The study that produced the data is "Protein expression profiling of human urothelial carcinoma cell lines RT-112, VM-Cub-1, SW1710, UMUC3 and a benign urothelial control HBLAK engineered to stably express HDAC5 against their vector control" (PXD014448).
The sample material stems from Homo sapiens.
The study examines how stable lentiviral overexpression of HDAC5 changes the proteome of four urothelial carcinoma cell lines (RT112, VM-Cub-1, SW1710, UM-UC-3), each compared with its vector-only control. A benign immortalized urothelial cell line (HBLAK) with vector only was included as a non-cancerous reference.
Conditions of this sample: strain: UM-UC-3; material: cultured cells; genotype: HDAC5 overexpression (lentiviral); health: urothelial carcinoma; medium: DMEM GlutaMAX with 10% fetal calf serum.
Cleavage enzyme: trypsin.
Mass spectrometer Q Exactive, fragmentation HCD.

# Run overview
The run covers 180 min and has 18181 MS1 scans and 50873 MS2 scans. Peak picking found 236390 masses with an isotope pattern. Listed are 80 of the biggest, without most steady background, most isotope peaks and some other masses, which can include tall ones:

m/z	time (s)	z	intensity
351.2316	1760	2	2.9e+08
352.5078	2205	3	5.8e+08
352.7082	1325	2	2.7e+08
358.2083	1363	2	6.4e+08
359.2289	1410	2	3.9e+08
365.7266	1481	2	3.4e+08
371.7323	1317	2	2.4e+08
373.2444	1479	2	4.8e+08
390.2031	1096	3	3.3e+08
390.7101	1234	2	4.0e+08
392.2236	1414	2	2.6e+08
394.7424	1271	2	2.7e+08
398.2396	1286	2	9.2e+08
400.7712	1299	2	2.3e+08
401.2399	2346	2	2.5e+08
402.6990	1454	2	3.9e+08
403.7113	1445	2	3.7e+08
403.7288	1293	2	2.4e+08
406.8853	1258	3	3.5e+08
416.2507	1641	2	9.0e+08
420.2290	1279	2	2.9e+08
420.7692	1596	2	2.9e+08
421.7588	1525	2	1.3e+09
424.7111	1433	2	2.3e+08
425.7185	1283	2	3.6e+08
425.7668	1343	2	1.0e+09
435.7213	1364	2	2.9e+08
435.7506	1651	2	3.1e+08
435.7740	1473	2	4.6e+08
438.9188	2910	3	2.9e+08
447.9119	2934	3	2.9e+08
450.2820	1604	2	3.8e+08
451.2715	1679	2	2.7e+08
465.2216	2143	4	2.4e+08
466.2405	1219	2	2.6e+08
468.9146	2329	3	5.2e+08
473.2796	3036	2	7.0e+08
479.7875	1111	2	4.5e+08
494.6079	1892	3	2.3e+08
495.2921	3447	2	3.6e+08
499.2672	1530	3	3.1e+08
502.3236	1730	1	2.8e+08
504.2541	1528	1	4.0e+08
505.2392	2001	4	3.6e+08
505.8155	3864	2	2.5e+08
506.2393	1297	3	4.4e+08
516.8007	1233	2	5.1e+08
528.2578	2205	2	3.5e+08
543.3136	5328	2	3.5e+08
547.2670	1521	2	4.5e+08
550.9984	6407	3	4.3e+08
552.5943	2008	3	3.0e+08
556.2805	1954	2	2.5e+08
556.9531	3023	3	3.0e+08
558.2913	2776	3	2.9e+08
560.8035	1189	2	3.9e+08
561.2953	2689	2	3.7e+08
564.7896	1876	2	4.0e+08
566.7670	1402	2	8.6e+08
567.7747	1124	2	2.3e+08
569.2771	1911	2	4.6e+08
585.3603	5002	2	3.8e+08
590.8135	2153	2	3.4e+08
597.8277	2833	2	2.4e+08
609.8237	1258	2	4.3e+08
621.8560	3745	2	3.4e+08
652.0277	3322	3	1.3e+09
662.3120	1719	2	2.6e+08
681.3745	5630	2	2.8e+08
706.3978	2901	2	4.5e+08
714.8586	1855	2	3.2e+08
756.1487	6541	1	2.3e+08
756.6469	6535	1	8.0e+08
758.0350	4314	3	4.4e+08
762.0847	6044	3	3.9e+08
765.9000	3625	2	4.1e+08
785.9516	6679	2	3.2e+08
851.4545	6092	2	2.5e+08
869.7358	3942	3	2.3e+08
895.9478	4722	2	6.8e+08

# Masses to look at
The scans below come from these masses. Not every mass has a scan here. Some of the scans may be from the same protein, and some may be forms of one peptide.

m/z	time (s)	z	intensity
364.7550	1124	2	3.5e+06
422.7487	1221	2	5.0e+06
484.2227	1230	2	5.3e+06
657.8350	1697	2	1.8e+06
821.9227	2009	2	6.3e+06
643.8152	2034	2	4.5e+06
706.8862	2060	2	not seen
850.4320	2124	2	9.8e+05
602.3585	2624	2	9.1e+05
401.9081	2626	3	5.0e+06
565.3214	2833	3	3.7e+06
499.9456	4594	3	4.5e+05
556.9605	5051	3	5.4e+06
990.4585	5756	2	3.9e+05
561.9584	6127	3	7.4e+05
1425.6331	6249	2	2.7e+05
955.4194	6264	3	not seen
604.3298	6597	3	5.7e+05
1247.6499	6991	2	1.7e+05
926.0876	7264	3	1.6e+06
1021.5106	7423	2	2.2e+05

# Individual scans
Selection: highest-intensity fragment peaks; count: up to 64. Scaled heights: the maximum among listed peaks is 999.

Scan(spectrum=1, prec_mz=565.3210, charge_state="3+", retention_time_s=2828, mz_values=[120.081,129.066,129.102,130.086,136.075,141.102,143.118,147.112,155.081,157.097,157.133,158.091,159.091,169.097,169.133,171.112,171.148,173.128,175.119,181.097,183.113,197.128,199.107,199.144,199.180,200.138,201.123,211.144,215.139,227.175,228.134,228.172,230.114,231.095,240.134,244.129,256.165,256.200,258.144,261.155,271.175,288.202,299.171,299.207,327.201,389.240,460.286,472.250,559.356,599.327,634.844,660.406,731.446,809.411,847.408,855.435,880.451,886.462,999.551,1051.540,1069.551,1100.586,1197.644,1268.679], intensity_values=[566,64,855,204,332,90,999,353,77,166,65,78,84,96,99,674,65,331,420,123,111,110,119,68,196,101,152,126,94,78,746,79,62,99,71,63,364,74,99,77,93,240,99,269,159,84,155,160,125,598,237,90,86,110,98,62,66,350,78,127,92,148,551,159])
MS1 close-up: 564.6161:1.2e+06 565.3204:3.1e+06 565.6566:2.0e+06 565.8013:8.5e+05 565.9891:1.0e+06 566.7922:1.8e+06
Candidates, best first:
1. VAGVVAPTLPREDLEK [99%]
Source protein: ATP-dependent DNA helicase Q1 (RECQL, P46063)
Assigned peaks: 129.066 int. AG, 129.102 y1-H2O, 130.086 y1-NH3, 141.102 int. AP-CO, 143.118 a2, 147.112 y1, 157.097 int. GV, 169.097 int. AP, 171.112 b2, 171.148 int. VV-CO, 181.097 int. PT-H2O, 197.128 int. TL-H2O, 199.107 int. PT, 199.144 int. VV, 200.138 a3, 211.144 int. LP, 215.139 int. TL, 228.134 b3, 256.165 int. GVV, 258.144 y2-H2O, 299.207 a4, 327.201 b4, 389.240 y3, 599.327 y10(2+), 634.844 y11(2+), 886.462 y7, 999.551 y8, 1100.586 y9, 1197.644 y10, 1268.679 y11

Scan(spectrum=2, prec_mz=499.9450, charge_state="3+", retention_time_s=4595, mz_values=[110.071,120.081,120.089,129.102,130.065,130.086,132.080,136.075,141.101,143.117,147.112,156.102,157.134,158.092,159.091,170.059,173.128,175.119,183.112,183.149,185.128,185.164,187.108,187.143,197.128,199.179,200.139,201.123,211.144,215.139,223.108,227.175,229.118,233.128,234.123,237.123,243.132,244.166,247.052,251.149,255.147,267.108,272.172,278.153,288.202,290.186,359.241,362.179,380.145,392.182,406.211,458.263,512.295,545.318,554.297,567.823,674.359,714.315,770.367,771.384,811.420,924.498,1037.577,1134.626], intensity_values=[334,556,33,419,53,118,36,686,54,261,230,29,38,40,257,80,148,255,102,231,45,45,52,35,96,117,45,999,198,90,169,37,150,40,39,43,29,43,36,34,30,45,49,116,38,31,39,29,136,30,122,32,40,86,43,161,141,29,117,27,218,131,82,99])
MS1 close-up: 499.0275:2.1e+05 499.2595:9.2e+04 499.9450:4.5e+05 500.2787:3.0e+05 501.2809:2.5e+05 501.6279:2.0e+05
Candidates, best first:
1. ISYPLLHEWALR [99%]
Source protein: Melanoma-associated antigen 6 (MAGEA6, P43360)
Assigned peaks: 110.071 H immonium, 136.075 Y immonium, 157.134 int. AL-CO, 158.092 y1-NH3, 159.091 W immonium, 173.128 a2, 175.119 y1, 183.112 b2-H2O, 183.149 int. PL-CO, 185.128 int. AL, 199.179 int. LL-CO, 201.123 b2, 211.144 int. PL, 227.175 int. LL, 251.149 int. LH, 267.108 int. HE, 288.202 y2, 359.241 y3, 406.211 y6(2+), 545.318 y4, 567.823 y9(2+), 674.359 y5, 811.420 y6, 924.498 y7, 1037.577 y8

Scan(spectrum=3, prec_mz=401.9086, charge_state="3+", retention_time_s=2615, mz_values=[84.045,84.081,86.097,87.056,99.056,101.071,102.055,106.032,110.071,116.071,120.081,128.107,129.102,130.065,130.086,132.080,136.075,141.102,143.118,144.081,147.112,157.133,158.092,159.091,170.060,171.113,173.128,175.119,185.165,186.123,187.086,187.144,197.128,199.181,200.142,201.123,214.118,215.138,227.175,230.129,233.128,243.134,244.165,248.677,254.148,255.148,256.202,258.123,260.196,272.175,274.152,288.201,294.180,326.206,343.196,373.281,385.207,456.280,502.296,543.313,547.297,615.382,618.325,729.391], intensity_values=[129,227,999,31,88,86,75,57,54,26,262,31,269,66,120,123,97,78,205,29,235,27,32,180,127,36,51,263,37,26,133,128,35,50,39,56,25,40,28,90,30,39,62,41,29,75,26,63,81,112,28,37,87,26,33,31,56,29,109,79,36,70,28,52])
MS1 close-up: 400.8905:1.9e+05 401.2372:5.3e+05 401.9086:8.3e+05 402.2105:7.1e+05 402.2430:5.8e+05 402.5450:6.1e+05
Candidates, best first:
1. VKDILQNVFK [99%]
Source protein: ATP-dependent DNA helicase Q1 (RECQL, P46063)
Assigned peaks: 84.045 Q-NH3 immonium, 84.081 K-NH3 immonium, 86.097 L/I immonium, 87.056 N immonium, 101.071 Q immonium, 120.081 F immonium, 129.102 y1-H2O, 130.086 y1-NH3, 147.112 y1, 197.128 y3(2+), 254.148 y4(2+), 294.180 y2, 343.196 b3, 456.280 b4, 618.325 y5-NH3

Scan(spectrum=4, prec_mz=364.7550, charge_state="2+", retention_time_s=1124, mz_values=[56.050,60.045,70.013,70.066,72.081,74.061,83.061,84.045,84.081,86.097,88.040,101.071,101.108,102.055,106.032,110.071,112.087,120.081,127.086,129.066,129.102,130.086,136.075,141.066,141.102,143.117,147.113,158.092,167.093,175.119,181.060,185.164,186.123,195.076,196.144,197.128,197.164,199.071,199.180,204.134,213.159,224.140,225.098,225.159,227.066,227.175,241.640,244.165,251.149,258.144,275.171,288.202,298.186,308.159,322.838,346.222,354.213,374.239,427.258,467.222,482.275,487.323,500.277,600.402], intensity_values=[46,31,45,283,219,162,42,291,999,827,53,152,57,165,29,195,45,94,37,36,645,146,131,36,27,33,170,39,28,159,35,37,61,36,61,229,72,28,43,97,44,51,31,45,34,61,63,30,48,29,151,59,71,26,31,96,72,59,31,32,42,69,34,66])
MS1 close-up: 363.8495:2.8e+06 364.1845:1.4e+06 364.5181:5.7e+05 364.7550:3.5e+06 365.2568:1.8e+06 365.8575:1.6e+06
Candidates, best first:
1. KLIVAGK [99%]
Source protein: SRSF protein kinase 1 (SRPK1, Q96SB4)
Assigned peaks: 72.081 V immonium, 84.081 K-NH3 immonium, 86.097 L/I immonium, 101.108 a1, 129.102 y1-H2O, 130.086 y1-NH3, 147.113 y1, 186.123 y2-H2O, 204.134 y2, 225.159 b2-NH3, 244.165 y5(2+), 258.144 y3-NH3, 275.171 y3, 374.239 y4, 487.323 y5, 600.402 y6

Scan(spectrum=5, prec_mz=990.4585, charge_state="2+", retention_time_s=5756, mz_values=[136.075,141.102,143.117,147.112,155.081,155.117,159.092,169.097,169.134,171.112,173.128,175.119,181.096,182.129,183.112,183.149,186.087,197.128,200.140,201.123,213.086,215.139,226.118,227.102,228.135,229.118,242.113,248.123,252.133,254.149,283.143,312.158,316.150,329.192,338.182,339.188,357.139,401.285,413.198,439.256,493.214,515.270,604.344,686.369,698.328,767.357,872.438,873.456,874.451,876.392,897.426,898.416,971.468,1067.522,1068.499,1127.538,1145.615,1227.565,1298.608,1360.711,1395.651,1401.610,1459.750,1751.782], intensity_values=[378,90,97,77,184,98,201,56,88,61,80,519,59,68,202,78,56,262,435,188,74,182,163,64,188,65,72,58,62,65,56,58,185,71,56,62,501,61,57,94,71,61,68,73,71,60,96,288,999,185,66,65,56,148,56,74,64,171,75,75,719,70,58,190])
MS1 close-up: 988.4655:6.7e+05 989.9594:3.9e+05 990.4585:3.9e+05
Candidates, best first:
1. QVPGSDPAC[Carbamidomethyl]YEFLWGPR via the M+1 peak [98%]
Source protein: Melanoma-associated antigen 6 (MAGEA6, P43360) (or a close relative)
Assigned peaks: 136.075 Y immonium, 159.092 W immonium, 175.119 y1, 200.140 a2, 228.135 b2, 242.113 int. PGS, 254.149 int. VPG, 329.192 y3, 357.139 int. PGSD, 515.270 y4, 698.328 y11(2+), 876.392 y15(2+), 1067.522 y8, 1227.565 y9, 1298.608 y10, 1395.651 y11, 1751.782 y15

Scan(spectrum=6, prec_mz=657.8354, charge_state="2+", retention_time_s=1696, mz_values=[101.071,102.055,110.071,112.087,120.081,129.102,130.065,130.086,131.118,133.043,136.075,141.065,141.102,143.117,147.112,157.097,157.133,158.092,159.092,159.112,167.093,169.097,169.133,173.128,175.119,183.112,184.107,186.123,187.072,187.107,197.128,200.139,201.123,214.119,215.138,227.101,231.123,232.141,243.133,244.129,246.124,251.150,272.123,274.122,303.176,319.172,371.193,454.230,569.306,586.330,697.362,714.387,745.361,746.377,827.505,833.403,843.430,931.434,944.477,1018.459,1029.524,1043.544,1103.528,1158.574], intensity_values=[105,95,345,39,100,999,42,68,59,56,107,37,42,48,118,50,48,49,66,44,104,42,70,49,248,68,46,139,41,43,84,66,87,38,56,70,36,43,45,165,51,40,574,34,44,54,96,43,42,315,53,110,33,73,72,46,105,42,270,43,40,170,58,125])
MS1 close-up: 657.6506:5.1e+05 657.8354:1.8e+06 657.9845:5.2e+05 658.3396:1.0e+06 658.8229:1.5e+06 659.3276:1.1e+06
Candidates, best first:
1. [Carbamidomethyl]-VDVTEQPGLSGR [85%]
2. other [15%]
Source protein: Thioredoxin-related transmembrane protein 1 (TMX1, Q9H3N1)
Assigned peaks: 101.071 Q immonium, 102.055 E immonium, 112.087 R-NH3 immonium, 129.102 a1, 157.097 b1, 158.092 y1-NH3, 173.128 int. VT-CO, 175.119 y1, 183.112 int. VT-H2O, 201.123 int. VT, 232.141 y2, 244.129 a2, 272.123 b2, 319.172 y3, 371.193 b3, 454.230 b4-H2O, 569.306 y6-NH3, 586.330 y6, 697.362 y7-NH3, 714.387 y7, 843.430 y8, 944.477 y9, 1043.544 y10, 1158.574 y11

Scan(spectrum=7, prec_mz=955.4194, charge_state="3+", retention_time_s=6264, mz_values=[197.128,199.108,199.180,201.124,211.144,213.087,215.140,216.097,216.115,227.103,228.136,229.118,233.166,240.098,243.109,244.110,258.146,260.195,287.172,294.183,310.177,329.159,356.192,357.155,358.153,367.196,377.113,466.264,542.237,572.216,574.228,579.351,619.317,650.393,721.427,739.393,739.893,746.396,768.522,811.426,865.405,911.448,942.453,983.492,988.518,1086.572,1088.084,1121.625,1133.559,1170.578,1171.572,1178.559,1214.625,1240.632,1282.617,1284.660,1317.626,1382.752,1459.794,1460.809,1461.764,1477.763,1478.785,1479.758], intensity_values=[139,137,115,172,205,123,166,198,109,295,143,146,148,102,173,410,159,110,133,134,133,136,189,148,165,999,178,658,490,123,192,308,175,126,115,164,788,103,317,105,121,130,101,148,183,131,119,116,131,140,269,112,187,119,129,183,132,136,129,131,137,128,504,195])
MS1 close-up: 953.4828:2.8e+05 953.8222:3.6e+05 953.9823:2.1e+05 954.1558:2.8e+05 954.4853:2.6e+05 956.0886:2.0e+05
Candidates, best first:
1. MAGWNAYIDNLM[Oxidation]ADGTC[Carbamidomethyl]QDAAIVGYK [80%]
2. M[Oxidation]AGWNAYIDNLMADGTC[Carbamidomethyl]QDAAIVGYK [10%]
These differ only in where the modification sits.
Source protein: Profilin-1 (PFN1, P07737)
Assigned peaks for the first candidate: 310.177 y2, 367.196 y3, 466.264 y4, 579.351 y5, 650.393 y6, 721.427 y7, 1282.617 y12

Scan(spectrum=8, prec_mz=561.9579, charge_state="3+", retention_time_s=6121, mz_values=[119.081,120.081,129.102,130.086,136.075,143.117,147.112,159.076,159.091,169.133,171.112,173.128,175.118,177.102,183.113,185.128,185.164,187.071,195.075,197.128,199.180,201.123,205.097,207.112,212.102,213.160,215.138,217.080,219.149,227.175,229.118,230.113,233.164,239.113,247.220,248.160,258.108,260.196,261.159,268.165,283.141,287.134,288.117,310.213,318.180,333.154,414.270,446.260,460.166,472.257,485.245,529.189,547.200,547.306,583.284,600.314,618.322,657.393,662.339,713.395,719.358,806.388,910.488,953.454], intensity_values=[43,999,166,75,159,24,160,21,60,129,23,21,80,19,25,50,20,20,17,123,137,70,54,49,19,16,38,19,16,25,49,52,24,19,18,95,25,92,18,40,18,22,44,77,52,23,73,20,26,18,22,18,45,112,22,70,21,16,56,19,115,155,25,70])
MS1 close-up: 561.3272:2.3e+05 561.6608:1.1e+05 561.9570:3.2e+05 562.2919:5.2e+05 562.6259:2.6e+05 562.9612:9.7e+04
Candidates, best first:
1. TQGFLALFSGDTGEIK [99%]
Source protein: RuvB-like 2 (RUVBL2, Q9Y230)
Assigned peaks: 120.081 F immonium, 129.102 y1-H2O, 130.086 y1-NH3, 147.112 y1, 159.076 int. TG, 177.102 int. GF-CO, 185.128 int. LA, 187.071 int. GE, 205.097 int. GF, 212.102 b2-H2O, 217.080 int. DT, 230.113 b2, 233.164 int. FL-CO, 260.196 y2, 261.159 int. FL, 287.134 b3, 288.117 int. TGE, 318.180 int. GFL, 333.154 int. QGF, 446.260 y4, 547.306 y5, 600.314 b6-H2O, 618.322 b6, 662.339 y6, 713.395 b7-H2O, 719.358 y7, 806.388 y8, 953.454 y9

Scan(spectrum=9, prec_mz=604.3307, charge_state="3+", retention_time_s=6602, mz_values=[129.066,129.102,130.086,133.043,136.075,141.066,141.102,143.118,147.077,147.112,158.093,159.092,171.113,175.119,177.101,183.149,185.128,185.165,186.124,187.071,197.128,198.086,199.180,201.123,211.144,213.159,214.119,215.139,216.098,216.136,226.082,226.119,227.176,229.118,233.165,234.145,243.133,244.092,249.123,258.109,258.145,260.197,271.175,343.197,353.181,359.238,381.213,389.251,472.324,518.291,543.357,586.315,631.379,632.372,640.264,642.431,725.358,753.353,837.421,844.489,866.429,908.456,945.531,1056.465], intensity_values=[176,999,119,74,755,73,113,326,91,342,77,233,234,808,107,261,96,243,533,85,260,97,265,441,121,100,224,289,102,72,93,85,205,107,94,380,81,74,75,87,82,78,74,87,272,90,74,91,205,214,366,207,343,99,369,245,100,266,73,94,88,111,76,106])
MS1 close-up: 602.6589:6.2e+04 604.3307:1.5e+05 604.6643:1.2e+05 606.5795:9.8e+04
Candidates, best first:
1. QRDEQ[Ammonia-loss]LLTNVLETLR [40%]
2. Q[Ammonia-loss]RDEQLLTNVLETLR [35%]
3. other [25%]
These differ only in where the modification sits.
Source protein: Cleavage and polyadenylation specificity factor subunit 2 (CPSF2, Q9P2I0), if the peptide is right
Assigned peaks for the first candidate: 158.093 y1-NH3, 175.119 y1, 186.124 y3-H2O(2+), 271.175 y2-NH3, 389.251 y3, 518.291 y4, 631.379 y5, 640.264 b5, 725.358 a6, 753.353 b6, 844.489 y7, 866.429 b7, 945.531 y8

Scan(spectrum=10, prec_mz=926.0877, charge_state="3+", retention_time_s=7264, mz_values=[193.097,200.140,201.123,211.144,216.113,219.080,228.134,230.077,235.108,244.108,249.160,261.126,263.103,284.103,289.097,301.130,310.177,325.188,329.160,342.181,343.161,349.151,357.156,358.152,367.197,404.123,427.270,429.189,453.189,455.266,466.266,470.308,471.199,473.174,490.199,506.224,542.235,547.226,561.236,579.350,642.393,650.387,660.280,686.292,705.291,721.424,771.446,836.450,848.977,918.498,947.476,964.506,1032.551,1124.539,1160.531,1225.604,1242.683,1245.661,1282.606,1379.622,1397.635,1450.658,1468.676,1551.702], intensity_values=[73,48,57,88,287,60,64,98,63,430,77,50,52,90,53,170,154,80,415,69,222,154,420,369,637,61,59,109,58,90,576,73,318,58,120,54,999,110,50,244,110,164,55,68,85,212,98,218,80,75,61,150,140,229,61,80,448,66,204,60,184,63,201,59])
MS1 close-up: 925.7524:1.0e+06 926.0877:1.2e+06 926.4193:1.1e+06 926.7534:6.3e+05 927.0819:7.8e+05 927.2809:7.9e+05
Candidates, best first:
1. [Carbamyl]-AGWNAYIDNLM[Oxidation]ADGTC[Carbamidomethyl]QDAAIVGYK [70%]
2. other [30%]
Source protein: Profilin-1 (PFN1, P07737), if the peptide is right
Assigned peaks: 310.177 y2, 343.161 int. IDN, 349.151 int. NAY, 358.152 b3, 367.197 y3, 404.123 int. C[Carbamidomethyl]QD, 429.189 int. GWNA, 466.266 y4, 490.199 int. DNLM[Oxidation], 506.224 int. YIDN, 579.350 y5, 650.387 y6, 721.424 y7, 836.450 y8, 947.476 y9-NH3, 964.506 y9, 1124.539 y10, 1282.606 y12, 1397.635 y13, 1450.658 y14-H2O, 1468.676 y14, 1551.702 y15-CH4SO

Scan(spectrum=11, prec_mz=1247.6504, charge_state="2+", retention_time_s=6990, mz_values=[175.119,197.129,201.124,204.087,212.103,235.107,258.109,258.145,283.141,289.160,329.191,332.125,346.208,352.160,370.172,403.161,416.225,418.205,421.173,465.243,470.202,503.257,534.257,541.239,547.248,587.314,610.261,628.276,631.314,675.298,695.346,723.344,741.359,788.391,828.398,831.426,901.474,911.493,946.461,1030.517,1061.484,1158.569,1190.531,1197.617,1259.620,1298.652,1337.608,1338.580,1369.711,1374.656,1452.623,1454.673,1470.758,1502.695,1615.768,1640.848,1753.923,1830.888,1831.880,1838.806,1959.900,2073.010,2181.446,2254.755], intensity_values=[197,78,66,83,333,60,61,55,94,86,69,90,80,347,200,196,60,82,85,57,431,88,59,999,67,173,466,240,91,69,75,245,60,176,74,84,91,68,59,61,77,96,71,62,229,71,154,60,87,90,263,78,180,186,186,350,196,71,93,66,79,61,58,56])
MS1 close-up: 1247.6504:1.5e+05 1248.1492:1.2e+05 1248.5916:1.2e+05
Candidates, best first:
1. [Gln->pyro-Glu]-QFPNASLIGLTATATNHVLTDAQK [90%]
Source protein: ATP-dependent DNA helicase Q1 (RECQL, P46063)
Assigned peaks: 201.124 int. SL, 212.103 int. PN, 258.145 y2-NH3, 283.141 int. PNA, 346.208 y3, 370.172 int. PNAS, 470.202 b4, 541.239 b5, 610.261 b6-H2O, 628.276 b6, 723.344 b7-H2O, 741.359 b7, 901.474 b18-H2O(2+), 911.493 y8, 1197.617 y11, 1298.652 y12, 1369.711 y13, 1470.758 y14, 1640.848 y16, 1753.923 y17

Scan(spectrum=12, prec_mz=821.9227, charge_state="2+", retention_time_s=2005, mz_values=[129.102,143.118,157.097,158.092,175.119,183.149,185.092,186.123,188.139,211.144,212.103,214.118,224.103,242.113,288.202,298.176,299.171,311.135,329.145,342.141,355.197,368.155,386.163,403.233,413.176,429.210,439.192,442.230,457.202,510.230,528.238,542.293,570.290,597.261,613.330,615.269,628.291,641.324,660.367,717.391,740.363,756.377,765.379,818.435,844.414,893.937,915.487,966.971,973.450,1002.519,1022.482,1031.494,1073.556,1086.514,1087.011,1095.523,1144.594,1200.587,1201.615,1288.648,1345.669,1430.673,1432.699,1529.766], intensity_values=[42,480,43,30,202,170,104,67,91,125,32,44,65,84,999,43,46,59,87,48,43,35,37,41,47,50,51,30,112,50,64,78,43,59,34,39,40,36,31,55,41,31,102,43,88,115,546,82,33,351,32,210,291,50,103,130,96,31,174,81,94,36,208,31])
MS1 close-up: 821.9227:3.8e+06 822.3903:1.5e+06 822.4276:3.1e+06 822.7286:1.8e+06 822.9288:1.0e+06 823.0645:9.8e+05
Candidates, best first:
1. LPSGSGAASPTGSAVDIR [99%]
Source protein: Neuroblast differentiation-associated protein AHNAK (AHNAK, Q09666)
Assigned peaks: 157.097 int. PS-CO, 158.092 y1-NH3, 175.119 y1, 183.149 a2, 185.092 int. PS, 211.144 b2, 224.103 int. PSG-H2O, 242.113 int. PSG, 288.202 y2, 298.176 b3, 329.145 int. PSGS, 355.197 b4, 403.233 y3, 442.230 b5, 457.202 int. PSGSGA, 542.293 a7, 570.290 b7, 613.330 a8, 641.324 b8, 660.367 y6, 717.391 y7, 756.377 y17-H2O(2+), 765.379 y17(2+), 818.435 y8, 915.487 y9, 1002.519 y10, 1073.556 y11, 1144.594 y12, 1201.615 y13, 1288.648 y14, 1345.669 y15, 1432.699 y16, 1529.766 y17

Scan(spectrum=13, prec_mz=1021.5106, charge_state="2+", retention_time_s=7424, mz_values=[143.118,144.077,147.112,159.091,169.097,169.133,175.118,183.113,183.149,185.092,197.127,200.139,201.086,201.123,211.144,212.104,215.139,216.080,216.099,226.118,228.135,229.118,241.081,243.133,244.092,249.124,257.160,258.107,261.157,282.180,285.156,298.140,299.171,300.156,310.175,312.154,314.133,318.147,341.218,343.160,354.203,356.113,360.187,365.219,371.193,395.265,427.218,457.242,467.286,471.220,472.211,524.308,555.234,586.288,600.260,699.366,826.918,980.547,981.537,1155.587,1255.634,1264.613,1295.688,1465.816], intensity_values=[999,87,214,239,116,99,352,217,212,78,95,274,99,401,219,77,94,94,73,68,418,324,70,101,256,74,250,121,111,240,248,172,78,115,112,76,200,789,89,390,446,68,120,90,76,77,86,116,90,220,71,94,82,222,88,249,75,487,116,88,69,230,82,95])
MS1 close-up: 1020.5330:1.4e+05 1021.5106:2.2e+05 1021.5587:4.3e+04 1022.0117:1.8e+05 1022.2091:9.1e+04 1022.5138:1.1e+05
Candidates, best first:
1. [Carbamidomethyl]-IGDQEFDSLPALLEFYK [75%]
2. other [25%]
Source protein: Adapter molecule crk (CRK, P46108), if the peptide is right
Assigned peaks: 143.118 a1, 147.112 y1, 200.139 a2, 228.135 b2, 282.180 int. LPA, 310.175 y2, 343.160 b3, 395.265 int. LPAL, 457.242 y3, 471.220 b4, 524.308 int. PALLE, 586.288 y4, 600.260 b5, 699.366 y5, 980.547 y8, 1295.688 y11

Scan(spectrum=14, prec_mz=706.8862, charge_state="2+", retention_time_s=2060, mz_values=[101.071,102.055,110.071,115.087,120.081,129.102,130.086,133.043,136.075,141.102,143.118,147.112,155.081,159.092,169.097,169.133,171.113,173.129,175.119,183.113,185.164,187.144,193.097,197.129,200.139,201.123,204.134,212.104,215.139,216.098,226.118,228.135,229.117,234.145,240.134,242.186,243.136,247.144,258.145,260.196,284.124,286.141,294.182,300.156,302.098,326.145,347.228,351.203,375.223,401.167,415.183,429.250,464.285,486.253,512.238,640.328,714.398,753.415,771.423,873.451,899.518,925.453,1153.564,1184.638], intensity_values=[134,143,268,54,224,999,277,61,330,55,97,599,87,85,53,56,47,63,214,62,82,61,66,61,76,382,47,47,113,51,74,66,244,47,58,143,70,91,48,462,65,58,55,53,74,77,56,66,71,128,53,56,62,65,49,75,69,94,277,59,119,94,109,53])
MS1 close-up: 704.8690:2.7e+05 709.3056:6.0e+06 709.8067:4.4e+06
Candidates, best first:
1. VEGDLKGPEIDIK [99%]
Source protein: Neuroblast differentiation-associated protein AHNAK (AHNAK, Q09666)
Assigned peaks: 102.055 E immonium, 129.102 y1-H2O, 130.086 y1-NH3, 147.112 y1, 201.123 a2, 229.117 b2, 242.186 y2-H2O, 258.145 a3, 260.196 y2, 284.124 int. GPE, 286.141 b3, 302.098 int. EGD, 375.223 y3, 401.167 b4, 415.183 int. EGDL, 714.398 y6, 753.415 y7-H2O, 771.423 y7, 899.518 y8, 925.453 b9, 1153.564 b11, 1184.638 y11

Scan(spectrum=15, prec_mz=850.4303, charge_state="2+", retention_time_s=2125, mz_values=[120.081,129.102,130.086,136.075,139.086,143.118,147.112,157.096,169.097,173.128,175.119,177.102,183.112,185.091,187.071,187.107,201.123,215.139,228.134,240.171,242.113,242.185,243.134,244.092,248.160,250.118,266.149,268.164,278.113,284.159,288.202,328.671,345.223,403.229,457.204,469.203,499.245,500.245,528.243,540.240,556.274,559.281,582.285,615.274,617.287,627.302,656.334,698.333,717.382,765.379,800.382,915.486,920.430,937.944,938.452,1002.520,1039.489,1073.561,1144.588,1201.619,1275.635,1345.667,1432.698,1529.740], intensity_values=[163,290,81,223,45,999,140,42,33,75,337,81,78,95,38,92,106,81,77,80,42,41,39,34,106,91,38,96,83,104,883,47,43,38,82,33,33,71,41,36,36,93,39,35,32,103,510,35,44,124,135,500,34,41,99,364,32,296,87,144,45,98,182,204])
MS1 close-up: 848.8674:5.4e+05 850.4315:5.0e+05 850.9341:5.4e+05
Relative to scan 12, the neutral mass is about 57.02 Da heavier. The peaks in common include scan 12's y10, y11, y12, y13, y15, y16, y17 and y17(2+). Shifted by that mass: that scan's b2 to 268.164, b5 to 499.245, b7 to 627.302, b8 to 698.333.
Candidates, best first:
1. [Carbamidomethyl]-LPSGSGAASPTGSAVDIR [85%]
2. other [15%]
Source protein: Neuroblast differentiation-associated protein AHNAK (AHNAK, Q09666)
Assigned peaks: 143.118 a1, 157.096 int. PS-CO, 175.119 y1, 185.091 int. PS, 240.171 a2, 242.113 int. PSG, 268.164 b2, 288.202 y2, 403.229 y3, 457.204 int. PSGSGA, 499.245 b5, 556.274 b6, 627.302 b7, 698.333 b8, 717.382 y7, 765.379 y17(2+), 915.486 y9, 1002.520 y10, 1073.561 y11, 1144.588 y12, 1201.619 y13, 1345.667 y15, 1432.698 y16, 1529.740 y17

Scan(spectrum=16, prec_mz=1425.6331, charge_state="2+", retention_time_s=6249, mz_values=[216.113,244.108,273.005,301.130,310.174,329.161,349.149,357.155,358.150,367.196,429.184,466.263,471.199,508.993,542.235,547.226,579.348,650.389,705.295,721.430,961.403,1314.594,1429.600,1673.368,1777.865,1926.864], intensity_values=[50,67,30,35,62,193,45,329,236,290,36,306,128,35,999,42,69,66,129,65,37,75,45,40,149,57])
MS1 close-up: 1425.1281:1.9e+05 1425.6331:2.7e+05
Candidates, best first:
1. MAGWN[Deamidated]AYIDNLMADGTC[Carbamidomethyl]QDAAIVGYK via the M+1 peak [25%]
2. MAGWNAYIDN[Deamidated]LMADGTC[Carbamidomethyl]QDAAIVGYK via the M+1 peak [25%]
3. MAGWNAYIDNLMADGTC[Carbamidomethyl]Q[Deamidated]DAAIVGYK via the M+1 peak [5%]
4. MAGWNAYIDNLMADGTC[Carbamidomethyl]QDAAIVGYK via the M+2 peak [5%]
5. other [40%]
A deamidated peptide is hard to tell from a heavier isotope of the unmodified one.
Source protein: Profilin-1 (PFN1, P07737), if the peptide is right
Assigned peaks for the first candidate: 310.174 y2, 367.196 y3, 466.263 y4, 579.348 y5, 650.389 y6, 721.430 y7

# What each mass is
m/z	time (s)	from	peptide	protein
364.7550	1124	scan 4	KLIVAGK	SRPK1
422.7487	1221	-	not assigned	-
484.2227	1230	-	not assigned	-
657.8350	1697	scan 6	[Carbamidomethyl]-VDVTEQPGLSGR	TMX1
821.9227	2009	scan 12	LPSGSGAASPTGSAVDIR	AHNAK
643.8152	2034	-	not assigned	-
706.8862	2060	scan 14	VEGDLKGPEIDIK	AHNAK
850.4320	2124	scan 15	[Carbamidomethyl]-LPSGSGAASPTGSAVDIR	AHNAK
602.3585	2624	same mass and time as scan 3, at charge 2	VKDILQNVFK	RECQL
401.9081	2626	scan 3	VKDILQNVFK	RECQL
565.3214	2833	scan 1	VAGVVAPTLPREDLEK	RECQL
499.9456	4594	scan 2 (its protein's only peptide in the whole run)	ISYPLLHEWALR	MAGEA6 (rests on one peptide)
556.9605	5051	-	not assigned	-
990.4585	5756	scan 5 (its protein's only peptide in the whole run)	QVPGSDPAC[Carbamidomethyl]YEFLWGPR via the M+1 peak	MAGEA6 (or a close relative) (rests on one peptide)
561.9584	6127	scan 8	TQGFLALFSGDTGEIK	RUVBL2
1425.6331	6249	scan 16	MAGWN[Deamidated]AYIDNLMADGTC[Carbamidomethyl]QDAAIVGYK via the M+1 peak (only a guess)	PFN1, if the peptide is right
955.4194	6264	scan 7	MAGWNAYIDNLM[Oxidation]ADGTC[Carbamidomethyl]QDAAIVGYK (site uncertain)	PFN1
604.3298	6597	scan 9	QRDEQ[Ammonia-loss]LLTNVLETLR (only a guess)	CPSF2, if the peptide is right
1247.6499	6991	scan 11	[Gln->pyro-Glu]-QFPNASLIGLTATATNHVLTDAQK	RECQL
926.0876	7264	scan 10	[Carbamyl]-AGWNAYIDNLM[Oxidation]ADGTC[Carbamidomethyl]QDAAIVGYK (uncertain)	PFN1, if the peptide is right
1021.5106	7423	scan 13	[Carbamidomethyl]-IGDQEFDSLPALLEFYK (uncertain)	CRK, if the peptide is right

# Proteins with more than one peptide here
- Scans 1, 3 and 11: 3 peptides of ATP-dependent DNA helicase Q1 (RECQL, P46063). These scans cover residues 79-88, 244-267 and 529-544 of its 649 residues.
- Scans 2 and 5: 2 peptides of Melanoma-associated antigen 6 (MAGEA6, P43360). These scans cover residues 260-276 and 299-310 of its 314 residues. 1 of the peptides could also come from a close relative.
- Scans 12, 14 and 15: 2 peptides of Neuroblast differentiation-associated protein AHNAK (AHNAK, Q09666). These scans cover residues 208-225 and 4410-4422 of its 5890 residues.